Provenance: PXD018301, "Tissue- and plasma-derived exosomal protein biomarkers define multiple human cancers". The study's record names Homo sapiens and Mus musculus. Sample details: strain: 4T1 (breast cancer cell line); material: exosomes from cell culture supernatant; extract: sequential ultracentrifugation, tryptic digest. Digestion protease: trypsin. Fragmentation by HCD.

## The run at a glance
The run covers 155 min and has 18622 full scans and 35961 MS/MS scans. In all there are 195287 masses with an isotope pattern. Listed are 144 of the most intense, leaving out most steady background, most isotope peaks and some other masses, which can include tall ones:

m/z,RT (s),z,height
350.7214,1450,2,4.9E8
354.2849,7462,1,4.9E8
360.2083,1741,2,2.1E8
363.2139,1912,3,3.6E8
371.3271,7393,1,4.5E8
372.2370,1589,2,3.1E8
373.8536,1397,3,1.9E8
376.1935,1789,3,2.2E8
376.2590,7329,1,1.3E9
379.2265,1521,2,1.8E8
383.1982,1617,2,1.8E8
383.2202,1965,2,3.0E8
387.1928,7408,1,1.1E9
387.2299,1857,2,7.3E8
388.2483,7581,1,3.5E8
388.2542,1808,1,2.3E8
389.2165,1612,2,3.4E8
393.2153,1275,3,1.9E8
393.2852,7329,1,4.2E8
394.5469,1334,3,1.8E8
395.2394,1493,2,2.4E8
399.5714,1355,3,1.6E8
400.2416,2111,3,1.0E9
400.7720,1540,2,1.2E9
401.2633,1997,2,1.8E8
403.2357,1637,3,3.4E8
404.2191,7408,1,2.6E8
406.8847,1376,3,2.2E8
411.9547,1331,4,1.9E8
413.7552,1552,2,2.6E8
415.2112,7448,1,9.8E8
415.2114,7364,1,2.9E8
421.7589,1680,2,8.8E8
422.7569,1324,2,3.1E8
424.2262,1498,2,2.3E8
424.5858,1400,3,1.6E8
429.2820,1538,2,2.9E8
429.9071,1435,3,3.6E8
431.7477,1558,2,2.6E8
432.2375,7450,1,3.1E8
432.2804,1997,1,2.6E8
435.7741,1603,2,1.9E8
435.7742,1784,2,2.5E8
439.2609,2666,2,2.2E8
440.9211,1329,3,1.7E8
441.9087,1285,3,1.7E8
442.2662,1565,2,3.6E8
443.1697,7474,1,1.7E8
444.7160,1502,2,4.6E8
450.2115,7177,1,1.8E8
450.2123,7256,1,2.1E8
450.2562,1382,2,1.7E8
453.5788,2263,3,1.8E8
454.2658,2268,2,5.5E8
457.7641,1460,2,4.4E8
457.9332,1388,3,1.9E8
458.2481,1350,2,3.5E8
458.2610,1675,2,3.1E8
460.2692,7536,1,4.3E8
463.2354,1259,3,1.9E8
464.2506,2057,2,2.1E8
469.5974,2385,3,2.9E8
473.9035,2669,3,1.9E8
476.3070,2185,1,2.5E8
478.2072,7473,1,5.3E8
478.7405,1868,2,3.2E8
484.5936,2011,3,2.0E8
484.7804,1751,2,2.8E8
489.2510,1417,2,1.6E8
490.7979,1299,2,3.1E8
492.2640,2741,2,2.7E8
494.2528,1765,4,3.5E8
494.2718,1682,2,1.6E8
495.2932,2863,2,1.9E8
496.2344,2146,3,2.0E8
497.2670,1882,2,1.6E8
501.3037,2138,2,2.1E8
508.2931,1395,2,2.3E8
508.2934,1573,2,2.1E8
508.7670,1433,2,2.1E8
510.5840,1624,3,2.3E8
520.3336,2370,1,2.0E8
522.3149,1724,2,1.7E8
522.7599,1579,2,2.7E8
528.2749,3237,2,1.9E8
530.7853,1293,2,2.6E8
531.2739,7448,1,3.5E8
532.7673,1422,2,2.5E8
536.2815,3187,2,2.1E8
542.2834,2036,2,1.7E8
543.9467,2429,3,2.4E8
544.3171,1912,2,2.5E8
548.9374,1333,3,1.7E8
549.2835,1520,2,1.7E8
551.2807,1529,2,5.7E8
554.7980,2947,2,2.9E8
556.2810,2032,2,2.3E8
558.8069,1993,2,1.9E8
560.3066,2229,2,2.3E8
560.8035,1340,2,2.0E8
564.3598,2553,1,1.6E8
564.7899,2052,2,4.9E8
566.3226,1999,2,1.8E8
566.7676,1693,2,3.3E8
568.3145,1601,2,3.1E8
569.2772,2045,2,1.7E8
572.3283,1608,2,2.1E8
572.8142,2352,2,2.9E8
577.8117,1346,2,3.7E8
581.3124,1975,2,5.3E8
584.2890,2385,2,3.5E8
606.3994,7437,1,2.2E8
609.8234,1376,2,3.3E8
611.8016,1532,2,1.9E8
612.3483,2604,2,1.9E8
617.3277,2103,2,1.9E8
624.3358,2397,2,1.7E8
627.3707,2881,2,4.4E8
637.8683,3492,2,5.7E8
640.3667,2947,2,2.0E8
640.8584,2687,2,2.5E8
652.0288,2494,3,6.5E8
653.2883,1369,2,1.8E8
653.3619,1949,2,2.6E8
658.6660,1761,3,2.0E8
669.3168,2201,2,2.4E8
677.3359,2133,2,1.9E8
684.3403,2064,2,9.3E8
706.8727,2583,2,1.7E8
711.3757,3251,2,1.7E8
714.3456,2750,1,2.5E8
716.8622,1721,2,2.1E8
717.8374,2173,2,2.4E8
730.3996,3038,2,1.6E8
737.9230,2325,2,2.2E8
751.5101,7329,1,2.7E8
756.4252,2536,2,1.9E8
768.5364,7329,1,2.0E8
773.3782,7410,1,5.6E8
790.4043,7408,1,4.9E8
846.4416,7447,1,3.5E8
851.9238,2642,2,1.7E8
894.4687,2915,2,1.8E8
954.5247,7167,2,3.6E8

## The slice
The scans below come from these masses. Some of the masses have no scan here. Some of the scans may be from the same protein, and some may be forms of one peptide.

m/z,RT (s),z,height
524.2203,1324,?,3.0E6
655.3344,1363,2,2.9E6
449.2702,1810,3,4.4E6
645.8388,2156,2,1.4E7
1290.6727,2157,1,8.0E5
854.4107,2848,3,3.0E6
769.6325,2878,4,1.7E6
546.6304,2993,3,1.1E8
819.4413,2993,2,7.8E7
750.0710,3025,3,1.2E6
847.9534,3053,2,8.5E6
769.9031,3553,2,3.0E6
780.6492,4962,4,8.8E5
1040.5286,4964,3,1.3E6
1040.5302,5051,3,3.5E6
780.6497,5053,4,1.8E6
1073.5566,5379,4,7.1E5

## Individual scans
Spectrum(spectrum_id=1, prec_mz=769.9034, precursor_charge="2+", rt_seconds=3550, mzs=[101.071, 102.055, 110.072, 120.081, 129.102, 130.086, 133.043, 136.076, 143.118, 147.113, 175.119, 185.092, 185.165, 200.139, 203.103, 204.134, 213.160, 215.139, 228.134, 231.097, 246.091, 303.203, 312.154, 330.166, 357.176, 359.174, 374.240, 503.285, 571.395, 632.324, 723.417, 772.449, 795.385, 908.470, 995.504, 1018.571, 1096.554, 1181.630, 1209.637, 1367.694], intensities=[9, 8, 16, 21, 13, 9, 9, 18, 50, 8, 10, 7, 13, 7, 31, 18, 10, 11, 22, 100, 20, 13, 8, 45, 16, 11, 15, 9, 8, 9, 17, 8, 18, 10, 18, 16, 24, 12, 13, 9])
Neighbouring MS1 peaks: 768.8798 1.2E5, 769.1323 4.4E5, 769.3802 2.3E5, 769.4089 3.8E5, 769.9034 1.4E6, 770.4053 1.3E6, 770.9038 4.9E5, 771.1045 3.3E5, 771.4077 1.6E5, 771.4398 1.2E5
Proposed peptide: no peptide assigned

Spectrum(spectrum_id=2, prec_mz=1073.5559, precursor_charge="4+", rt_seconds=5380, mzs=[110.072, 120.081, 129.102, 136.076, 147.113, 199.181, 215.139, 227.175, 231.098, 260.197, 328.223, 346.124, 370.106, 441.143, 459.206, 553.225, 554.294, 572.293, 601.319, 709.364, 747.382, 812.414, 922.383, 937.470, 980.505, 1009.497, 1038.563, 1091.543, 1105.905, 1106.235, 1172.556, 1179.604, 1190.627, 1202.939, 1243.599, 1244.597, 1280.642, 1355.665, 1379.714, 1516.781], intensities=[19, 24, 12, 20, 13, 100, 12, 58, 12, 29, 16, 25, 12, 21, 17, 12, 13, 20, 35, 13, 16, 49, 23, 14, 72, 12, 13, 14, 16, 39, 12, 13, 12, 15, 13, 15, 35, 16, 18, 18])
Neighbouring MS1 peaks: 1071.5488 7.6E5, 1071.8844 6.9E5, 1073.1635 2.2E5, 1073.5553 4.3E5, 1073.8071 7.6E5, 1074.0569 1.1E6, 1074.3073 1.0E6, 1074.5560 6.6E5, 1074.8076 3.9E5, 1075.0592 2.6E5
Proposed peptide: LLTEDIYQPRAPSAEVEMTAYVILAHVTAQPAPNPEDLK
Confidence: 90%
Lower-ranked matches: -
Source protein: Alpha-2-macroglobulin (A2M, Q7SIH1, Bos taurus), a common contaminant
Identified fragments: 110.07 imm H, 129.10 y1-H2O+, 136.08 imm Y, 147.11 y1+, 199.18 a2+, 215.14 LT internal, 227.18 b2+, 231.10 TE internal, 260.20 y2+, 328.22 b3+, 346.12 TED internal, 459.21 LTED internal, 553.23 PNPED internal, 572.29 b5+, 601.32 y5+, 812.41 y7+, 980.51 y9+, 1038.56 y19++, 1091.54 y10-NH3+, 1105.91 y31+++, 1106.24 y31+++ isotope, 1179.60 y11+, 1202.94 y33+++, 1280.64 y12+, 1379.71 y13+, 1516.78 y14+

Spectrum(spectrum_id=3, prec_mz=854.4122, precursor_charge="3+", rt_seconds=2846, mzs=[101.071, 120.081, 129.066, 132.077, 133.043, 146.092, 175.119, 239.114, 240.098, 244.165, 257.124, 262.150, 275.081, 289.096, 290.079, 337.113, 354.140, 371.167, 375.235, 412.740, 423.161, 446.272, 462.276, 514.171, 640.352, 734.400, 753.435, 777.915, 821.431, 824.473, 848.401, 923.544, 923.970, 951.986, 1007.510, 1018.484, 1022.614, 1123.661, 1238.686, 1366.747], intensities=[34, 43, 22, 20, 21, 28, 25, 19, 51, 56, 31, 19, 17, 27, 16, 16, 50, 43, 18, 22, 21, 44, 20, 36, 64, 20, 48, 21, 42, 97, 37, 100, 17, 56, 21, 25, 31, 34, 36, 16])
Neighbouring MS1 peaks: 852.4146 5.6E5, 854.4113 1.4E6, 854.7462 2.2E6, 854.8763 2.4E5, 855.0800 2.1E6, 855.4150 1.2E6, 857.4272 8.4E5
Proposed peptide: QQNC(+57.02)QGGFSSTQDTVVALH(+57.02)ALSR
Confidence: 90%
Lower-ranked matches: -
Source protein: Alpha-2-macroglobulin (A2M, Q7SIH1, Bos taurus), a common contaminant
Identified fragments: 101.07 a1+, 120.08 imm F, 133.04 imm C(cam), 175.12 y1+, 239.11 b2-H2O+, 240.10 b2-NH3+, 257.12 b2+, 262.15 y2+, 275.08 NC(+57.02) internal, 289.10 C(+57.02)Q internal, 354.14 b3-NH3+, 371.17 b3+, 375.24 y3+, 412.74 y7++, 446.27 y4+, 462.28 y8++, 514.17 b4-NH3+, 640.35 y5+, 734.40 y13++, 753.44 y6+, 777.92 y14++, 821.43 y15++, 824.47 y7+, 848.40 precursor-H2O+++, 923.54 y8+, 951.99 y18++, 1007.51 y19-NH3++, 1022.61 y9+, 1123.66 y10+, 1238.69 y11+, 1366.75 y12+

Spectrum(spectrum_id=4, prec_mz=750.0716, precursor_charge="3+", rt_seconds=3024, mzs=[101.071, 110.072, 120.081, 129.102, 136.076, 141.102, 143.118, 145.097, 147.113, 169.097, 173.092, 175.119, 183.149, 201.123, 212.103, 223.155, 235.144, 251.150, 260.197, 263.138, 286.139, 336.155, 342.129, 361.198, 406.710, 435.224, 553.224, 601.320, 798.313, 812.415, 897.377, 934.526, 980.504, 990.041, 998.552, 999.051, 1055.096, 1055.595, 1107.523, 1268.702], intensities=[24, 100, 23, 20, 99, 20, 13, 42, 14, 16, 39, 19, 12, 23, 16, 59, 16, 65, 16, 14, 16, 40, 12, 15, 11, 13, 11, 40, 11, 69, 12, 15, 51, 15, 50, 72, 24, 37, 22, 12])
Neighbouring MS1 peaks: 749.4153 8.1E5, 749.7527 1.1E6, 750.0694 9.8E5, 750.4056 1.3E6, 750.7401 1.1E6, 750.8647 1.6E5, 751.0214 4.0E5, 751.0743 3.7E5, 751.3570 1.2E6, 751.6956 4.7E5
Compared with scan 2, the neutral mass is about 2043.00 Da lighter. The peaks in common include scan 2's y1+, y2+, y5+, y7+ and y9+.
Proposed peptide: TAYVILAHVTAQPAPNPEDLK
Confidence: 90%
Lower-ranked matches: -
Source protein: Alpha-2-macroglobulin (A2M, Q7SIH1, Bos taurus), a common contaminant
Identified fragments: 101.07 imm Q, 110.07 imm H, 129.10 y1-H2O+, 136.08 imm Y, 141.10 PA-CO internal, 145.10 a2+, 147.11 y1+, 169.10 PA internal, 173.09 b2+, 201.12 VT internal, 212.10 PN internal, 235.14 YV-CO internal, 260.20 y2+, 263.14 YV internal, 336.16 b3+, 342.13 PED internal, 406.71 y7++, 435.22 b4+, 553.22 PNPED internal, 601.32 y5+, 812.42 y7+, 980.50 y9+, 1268.70 b12+

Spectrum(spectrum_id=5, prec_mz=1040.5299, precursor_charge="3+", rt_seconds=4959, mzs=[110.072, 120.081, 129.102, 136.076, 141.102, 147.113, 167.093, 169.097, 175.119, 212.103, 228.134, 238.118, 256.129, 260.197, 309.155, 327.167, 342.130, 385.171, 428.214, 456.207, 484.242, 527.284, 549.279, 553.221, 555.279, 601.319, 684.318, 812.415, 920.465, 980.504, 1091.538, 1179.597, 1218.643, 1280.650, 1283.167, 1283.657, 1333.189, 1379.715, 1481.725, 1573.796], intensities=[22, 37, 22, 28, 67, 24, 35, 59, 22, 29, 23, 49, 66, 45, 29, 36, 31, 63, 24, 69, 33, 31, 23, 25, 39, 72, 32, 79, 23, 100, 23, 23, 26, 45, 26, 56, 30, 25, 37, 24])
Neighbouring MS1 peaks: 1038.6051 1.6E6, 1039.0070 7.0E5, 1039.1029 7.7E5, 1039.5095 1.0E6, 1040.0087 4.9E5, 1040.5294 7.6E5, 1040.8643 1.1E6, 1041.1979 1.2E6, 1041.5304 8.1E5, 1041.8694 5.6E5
Relative to scan 4, the neutral mass is about 871.37 Da heavier. Shared peaks include that scan's y1+, y2+, y5+, y7+ and y9+.
Proposed peptide: APSAEVEMTAYVILAH(+57.02)VTAQPAPNPEDLK
Confidence: 85%
Lower-ranked matches: something unlisted - 15%
Source protein: Alpha-2-macroglobulin (A2M, Q7SIH1, Bos taurus), a common contaminant
Identified fragments: 110.07 imm H, 129.10 y1-H2O+, 136.08 imm Y, 141.10 a2+, 147.11 y1+, 169.10 b2+, 212.10 PN internal, 228.13 a3+, 238.12 b3-H2O+, 256.13 b3+, 260.20 y2+, 309.16 b4-H2O+, 327.17 b4+, 342.13 PED internal, 385.17 PSAE internal, 428.21 a5+, 456.21 b5+, 484.24 PSAEV internal, 527.28 a6+, 553.22 PNPED internal, 555.28 b6+, 601.32 y5+, 684.32 b7+, 812.42 y7+, 920.47 b17++, 980.50 y9+, 1091.54 y10-NH3+, 1179.60 y11+, 1218.64 y22++, 1280.65 y12+, 1379.72 y13+, 1573.80 y14+

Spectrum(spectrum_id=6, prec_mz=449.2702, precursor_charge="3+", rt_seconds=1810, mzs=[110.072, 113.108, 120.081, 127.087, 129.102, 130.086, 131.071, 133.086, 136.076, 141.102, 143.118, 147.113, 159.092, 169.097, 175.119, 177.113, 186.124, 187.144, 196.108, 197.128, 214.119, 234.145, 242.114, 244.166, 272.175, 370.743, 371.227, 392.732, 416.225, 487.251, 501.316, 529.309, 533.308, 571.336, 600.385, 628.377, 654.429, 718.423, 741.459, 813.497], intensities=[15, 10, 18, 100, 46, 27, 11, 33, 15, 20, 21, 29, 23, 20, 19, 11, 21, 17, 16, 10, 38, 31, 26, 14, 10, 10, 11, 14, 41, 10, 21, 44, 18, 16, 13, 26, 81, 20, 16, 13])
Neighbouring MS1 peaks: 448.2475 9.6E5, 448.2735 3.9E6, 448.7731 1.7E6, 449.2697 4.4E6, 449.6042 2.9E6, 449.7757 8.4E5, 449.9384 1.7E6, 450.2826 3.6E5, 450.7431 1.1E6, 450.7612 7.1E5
Proposed peptide: RATSIVK(+57.02)WISK
Confidence: 90%
Lower-ranked matches: -
Source protein: Alpha-2-macroglobulin (A2M, Q7SIH1, Bos taurus), a common contaminant
Identified fragments: 129.10 y1-H2O+, 130.09 y1-NH3+, 147.11 y1+, 159.09 imm W, 234.15 y2+, 416.23 b4+, 501.32 a5+, 529.31 b5+, 533.31 y4+, 600.39 a6+, 628.38 b6+, 718.42 y5+, 813.50 b7+

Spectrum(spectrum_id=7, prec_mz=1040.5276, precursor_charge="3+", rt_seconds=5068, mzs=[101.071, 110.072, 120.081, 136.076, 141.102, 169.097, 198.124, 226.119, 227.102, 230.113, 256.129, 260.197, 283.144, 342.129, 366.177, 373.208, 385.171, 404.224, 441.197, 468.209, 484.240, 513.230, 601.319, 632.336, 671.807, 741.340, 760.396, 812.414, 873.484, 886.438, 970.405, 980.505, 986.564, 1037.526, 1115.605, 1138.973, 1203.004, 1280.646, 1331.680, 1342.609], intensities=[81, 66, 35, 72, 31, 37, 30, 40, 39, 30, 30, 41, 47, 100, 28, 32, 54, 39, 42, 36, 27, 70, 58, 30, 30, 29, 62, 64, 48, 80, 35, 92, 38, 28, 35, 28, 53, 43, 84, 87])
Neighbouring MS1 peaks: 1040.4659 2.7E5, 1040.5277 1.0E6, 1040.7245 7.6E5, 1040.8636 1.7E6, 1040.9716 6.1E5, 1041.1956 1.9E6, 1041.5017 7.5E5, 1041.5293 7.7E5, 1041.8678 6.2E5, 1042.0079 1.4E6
Proposed peptide: (+57.02)-APSAEVEMTAYVILAHVTAQPAPNPEDLK
Confidence: 30%
Lower-ranked matches: something unlisted - 70%
Source protein: Alpha-2-macroglobulin (A2M, Q7SIH1, Bos taurus), a common contaminant, if the peptide is right
Identified fragments: 101.07 a1+, 110.07 imm H, 136.08 imm Y, 198.12 a2+, 226.12 b2+, 256.13 PSA internal, 260.20 y2+, 342.13 PED internal, 366.18 b4-H2O+, 385.17 PSAE internal, 484.24 PSAEV internal, 513.23 b5+, 601.32 y5+, 741.34 b7+, 812.41 y7+, 980.51 y9+, 1115.61 y21-H2O++, 1280.65 y12+

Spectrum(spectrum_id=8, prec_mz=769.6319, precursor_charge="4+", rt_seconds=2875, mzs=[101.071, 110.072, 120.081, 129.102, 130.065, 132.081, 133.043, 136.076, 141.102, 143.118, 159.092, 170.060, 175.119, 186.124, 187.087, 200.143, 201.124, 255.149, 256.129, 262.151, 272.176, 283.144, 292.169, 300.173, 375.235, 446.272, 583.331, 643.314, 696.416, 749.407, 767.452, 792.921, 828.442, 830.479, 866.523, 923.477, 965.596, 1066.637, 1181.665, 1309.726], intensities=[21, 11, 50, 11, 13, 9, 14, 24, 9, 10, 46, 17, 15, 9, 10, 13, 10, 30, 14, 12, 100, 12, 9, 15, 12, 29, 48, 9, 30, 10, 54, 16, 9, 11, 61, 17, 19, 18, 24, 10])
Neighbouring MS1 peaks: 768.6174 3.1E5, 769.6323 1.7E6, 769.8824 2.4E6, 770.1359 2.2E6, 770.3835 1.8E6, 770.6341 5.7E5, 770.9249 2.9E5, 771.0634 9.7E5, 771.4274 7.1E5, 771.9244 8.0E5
Compared with scan 3, the neutral mass is about 514.28 Da heavier. The peaks in common include that scan's y1+, y2+, y3+ and y4+.
Proposed peptide: WISK(+57.02)QQNC(+57.02)QGGFSSTQDTVVALHALSR
Confidence: 70%
Lower-ranked matches: something unlisted - 30%
Source protein: Alpha-2-macroglobulin (A2M, Q7SIH1, Bos taurus), a common contaminant, if the peptide is right
Identified fragments: 101.07 imm Q, 110.07 imm H, 120.08 imm F, 133.04 imm C(cam), 159.09 imm W, 175.12 y1+, 201.12 IS internal, 262.15 y2+, 272.18 a2+, 292.17 y5++, 300.17 b2+, 375.24 y3+, 446.27 y4+, 583.33 y5+, 696.42 y6+, 749.41 y14++, 767.45 y7+, 792.92 y15++, 828.44 b6+, 866.52 y8+, 923.48 y18++, 965.60 y9+, 1066.64 y10+, 1181.67 y11+, 1309.73 y12+

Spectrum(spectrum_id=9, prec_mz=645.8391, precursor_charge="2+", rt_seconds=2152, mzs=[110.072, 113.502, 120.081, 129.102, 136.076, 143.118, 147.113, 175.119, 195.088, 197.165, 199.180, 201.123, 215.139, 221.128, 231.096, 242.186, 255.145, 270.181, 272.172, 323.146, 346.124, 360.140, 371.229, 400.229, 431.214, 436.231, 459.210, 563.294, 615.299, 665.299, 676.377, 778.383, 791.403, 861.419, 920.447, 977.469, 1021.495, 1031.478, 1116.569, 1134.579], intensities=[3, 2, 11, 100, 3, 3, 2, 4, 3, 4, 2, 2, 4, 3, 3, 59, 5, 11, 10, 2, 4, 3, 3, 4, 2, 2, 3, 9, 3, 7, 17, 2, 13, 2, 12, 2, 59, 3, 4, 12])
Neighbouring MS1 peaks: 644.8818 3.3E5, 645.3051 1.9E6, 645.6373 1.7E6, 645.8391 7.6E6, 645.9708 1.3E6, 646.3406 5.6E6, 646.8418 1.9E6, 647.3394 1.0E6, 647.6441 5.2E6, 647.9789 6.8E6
Proposed peptide: (+43.01)-LLTEDIYQPR
Confidence: 90%
Lower-ranked matches: -
Source protein: Alpha-2-macroglobulin (A2M, Q7SIH1, Bos taurus), a common contaminant
Identified fragments: 129.10 a1+, 136.08 imm Y, 175.12 y1+, 215.14 LT internal, 231.10 TE internal, 242.19 a2+, 255.15 y2-NH3+, 270.18 b2+, 272.17 y2+, 346.12 TED internal, 371.23 b3+, 400.23 y3+, 459.21 LTED internal, 563.29 y4+, 615.30 b5+, 676.38 y5+, 791.40 y6+, 920.45 y7+, 1021.50 y8+, 1134.58 y9+

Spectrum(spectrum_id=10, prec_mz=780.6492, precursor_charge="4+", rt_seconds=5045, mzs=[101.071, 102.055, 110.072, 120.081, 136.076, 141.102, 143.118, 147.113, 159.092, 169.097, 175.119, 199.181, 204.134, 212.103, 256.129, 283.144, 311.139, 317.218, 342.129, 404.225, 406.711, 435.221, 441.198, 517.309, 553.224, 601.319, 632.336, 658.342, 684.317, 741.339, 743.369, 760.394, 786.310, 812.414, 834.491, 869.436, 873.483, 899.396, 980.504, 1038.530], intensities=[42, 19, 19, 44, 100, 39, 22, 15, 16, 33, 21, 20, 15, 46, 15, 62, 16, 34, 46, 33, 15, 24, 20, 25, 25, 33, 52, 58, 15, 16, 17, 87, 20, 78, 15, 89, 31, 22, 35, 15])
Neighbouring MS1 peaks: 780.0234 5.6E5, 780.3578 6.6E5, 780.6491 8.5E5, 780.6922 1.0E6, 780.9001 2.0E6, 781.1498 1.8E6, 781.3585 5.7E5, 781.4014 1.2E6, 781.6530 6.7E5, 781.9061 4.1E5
Proposed peptide: APSAEVEMTAYVILAH(+57.02)VTAQPAPNPEDLK
Confidence: 15%
Lower-ranked matches: APSAEVE(+57.02)MTAYVILAHVTAQPAPNPEDLK - 5%; APSAE(+57.02)VEMTAYVILAHVTAQPAPNPEDLK - 5%; something unlisted - 75%
The fragments leave the site open.
Source protein: Alpha-2-macroglobulin (A2M, Q7SIH1, Bos taurus), a common contaminant, if the peptide is right
Identified fragments for the leading candidate: 101.07 imm Q, 102.06 imm E, 110.07 imm H, 136.08 imm Y, 141.10 a2+, 147.11 y1+, 169.10 b2+, 256.13 b3+, 342.13 PED internal, 406.71 y7++, 435.22 TAYV internal, 553.22 PNPED internal, 601.32 y5+, 684.32 b7+, 812.41 y7+, 980.50 y9+

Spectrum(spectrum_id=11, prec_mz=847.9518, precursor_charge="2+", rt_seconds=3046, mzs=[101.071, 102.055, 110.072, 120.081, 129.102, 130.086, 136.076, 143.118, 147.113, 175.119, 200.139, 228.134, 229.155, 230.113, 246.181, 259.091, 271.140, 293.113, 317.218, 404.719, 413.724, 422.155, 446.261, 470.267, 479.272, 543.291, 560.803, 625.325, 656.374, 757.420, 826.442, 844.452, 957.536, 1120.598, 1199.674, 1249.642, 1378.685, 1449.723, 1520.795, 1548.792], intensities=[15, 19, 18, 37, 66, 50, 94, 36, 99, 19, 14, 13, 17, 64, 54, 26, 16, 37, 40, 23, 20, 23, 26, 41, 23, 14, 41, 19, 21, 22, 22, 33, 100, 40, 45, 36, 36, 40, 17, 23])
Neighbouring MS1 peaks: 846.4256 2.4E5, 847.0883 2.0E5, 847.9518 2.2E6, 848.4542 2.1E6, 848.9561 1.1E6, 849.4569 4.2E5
Proposed peptide: RTE(+57.02)VLTSLYEEAVK
Confidence: 50%
Lower-ranked matches: something unlisted - 50%
Source protein: Alpha-2-macroglobulin (A2M, Q7SIH1, Bos taurus), a common contaminant, if the peptide is right
Identified fragments: 102.06 imm E, 129.10 y1-H2O+, 130.09 y1-NH3+, 136.08 imm Y, 147.11 y1+, 229.16 y2-NH3+, 246.18 y2+, 259.09 EE internal, 293.11 YE internal, 317.22 y3+, 413.72 b7-H2O++, 422.16 YEE internal, 446.26 y4+, 470.27 b8-H2O++, 479.27 b8++, 543.29 b4+, 560.80 b9++, 625.33 b10++, 656.37 b5+, 757.42 b6+, 826.44 b7-H2O+, 844.45 b7+, 957.54 b8+, 1120.60 b9+, 1249.64 b10+, 1378.69 b11+, 1449.72 b12+, 1520.80 y13-H2O+, 1548.79 b13+

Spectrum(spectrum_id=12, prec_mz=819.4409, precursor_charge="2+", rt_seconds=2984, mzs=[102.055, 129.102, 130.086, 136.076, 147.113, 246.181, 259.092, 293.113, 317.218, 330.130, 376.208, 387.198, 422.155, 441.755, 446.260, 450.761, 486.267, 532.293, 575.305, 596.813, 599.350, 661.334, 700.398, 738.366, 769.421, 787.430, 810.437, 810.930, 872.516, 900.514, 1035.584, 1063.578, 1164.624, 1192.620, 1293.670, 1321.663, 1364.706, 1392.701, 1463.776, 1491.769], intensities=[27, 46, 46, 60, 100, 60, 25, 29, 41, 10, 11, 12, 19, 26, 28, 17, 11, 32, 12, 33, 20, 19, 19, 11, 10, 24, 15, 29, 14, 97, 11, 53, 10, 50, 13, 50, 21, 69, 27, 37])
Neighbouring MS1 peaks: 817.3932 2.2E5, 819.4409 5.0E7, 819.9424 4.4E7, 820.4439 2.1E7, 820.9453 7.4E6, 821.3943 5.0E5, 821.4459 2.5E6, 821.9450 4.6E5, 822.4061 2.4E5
Proposed peptide: RTEVLTSLYEEAVK
Confidence: 99%
Lower-ranked matches: -
Source protein: Alpha-2-macroglobulin (A2M, Q7SIH1, Bos taurus), a common contaminant
Identified fragments: 102.06 imm E, 129.10 y1-H2O+, 130.09 y1-NH3+, 136.08 imm Y, 147.11 y1+, 246.18 y2+, 259.09 EE internal, 293.11 YE internal, 317.22 y3+, 330.13 EEA internal, 387.20 b3+, 422.16 YEE internal, 441.76 b8-H2O++, 446.26 y4+, 450.76 b8++, 486.27 b4+, 532.29 b9++, 575.31 y5+, 596.81 b10++, 599.35 b5+, 661.33 b11++, 700.40 b6+, 738.37 y6+, 769.42 b7-H2O+, 787.43 b7+, 810.44 precursor-H2O++, 810.93 precursor-NH3++, 872.52 a8+, 900.51 b8+, 1035.58 a9+, 1063.58 b9+, 1164.62 a10+, 1192.62 b10+, 1293.67 a11+, 1321.66 b11+, 1364.71 a12+, 1392.70 b12+, 1463.78 a13+, 1491.77 b13+

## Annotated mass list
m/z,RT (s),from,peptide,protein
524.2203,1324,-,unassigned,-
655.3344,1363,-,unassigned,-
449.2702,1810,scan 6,RATSIVK(+57.02)WISK,"A2M of Bos taurus, a contaminant"
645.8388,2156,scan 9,(+43.01)-LLTEDIYQPR,"A2M of Bos taurus, a contaminant"
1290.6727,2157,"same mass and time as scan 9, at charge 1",(+43.01)-LLTEDIYQPR,"A2M of Bos taurus, a contaminant"
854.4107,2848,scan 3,QQNC(+57.02)QGGFSSTQDTVVALH(+57.02)ALSR,"A2M of Bos taurus, a contaminant"
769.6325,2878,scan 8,WISK(+57.02)QQNC(+57.02)QGGFSSTQDTVVALHALSR (uncertain),"A2M of Bos taurus, a contaminant, if the peptide is right"
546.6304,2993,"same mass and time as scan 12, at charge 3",RTEVLTSLYEEAVK,"A2M of Bos taurus, a contaminant"
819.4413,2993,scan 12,RTEVLTSLYEEAVK,"A2M of Bos taurus, a contaminant"
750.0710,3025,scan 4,TAYVILAHVTAQPAPNPEDLK,"A2M of Bos taurus, a contaminant"
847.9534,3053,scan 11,RTE(+57.02)VLTSLYEEAVK (uncertain),"A2M of Bos taurus, a contaminant, if the peptide is right"
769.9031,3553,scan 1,unassigned,-
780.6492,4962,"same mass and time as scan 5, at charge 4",APSAEVEMTAYVILAH(+57.02)VTAQPAPNPEDLK,"A2M of Bos taurus, a contaminant"
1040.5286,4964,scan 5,APSAEVEMTAYVILAH(+57.02)VTAQPAPNPEDLK,"A2M of Bos taurus, a contaminant"
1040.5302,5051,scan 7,(+57.02)-APSAEVEMTAYVILAHVTAQPAPNPEDLK (only a guess),"A2M of Bos taurus, a contaminant, if the peptide is right"
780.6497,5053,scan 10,APSAEVEMTAYVILAH(+57.02)VTAQPAPNPEDLK (only a guess),"A2M of Bos taurus, a contaminant, if the peptide is right"
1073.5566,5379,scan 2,LLTEDIYQPRAPSAEVEMTAYVILAHVTAQPAPNPEDLK,"A2M of Bos taurus, a contaminant"

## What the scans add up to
- Scans 2, 3, 4, 5, 6, 9 and 12: 7 peptides of Alpha-2-macroglobulin (A2M, Q7SIH1, Bos taurus), a common contaminant. These scans cover residues 1200-1213 and 1228-1300 of its 1510 residues. Scans 7, 8, 10 and 11 may belong here too.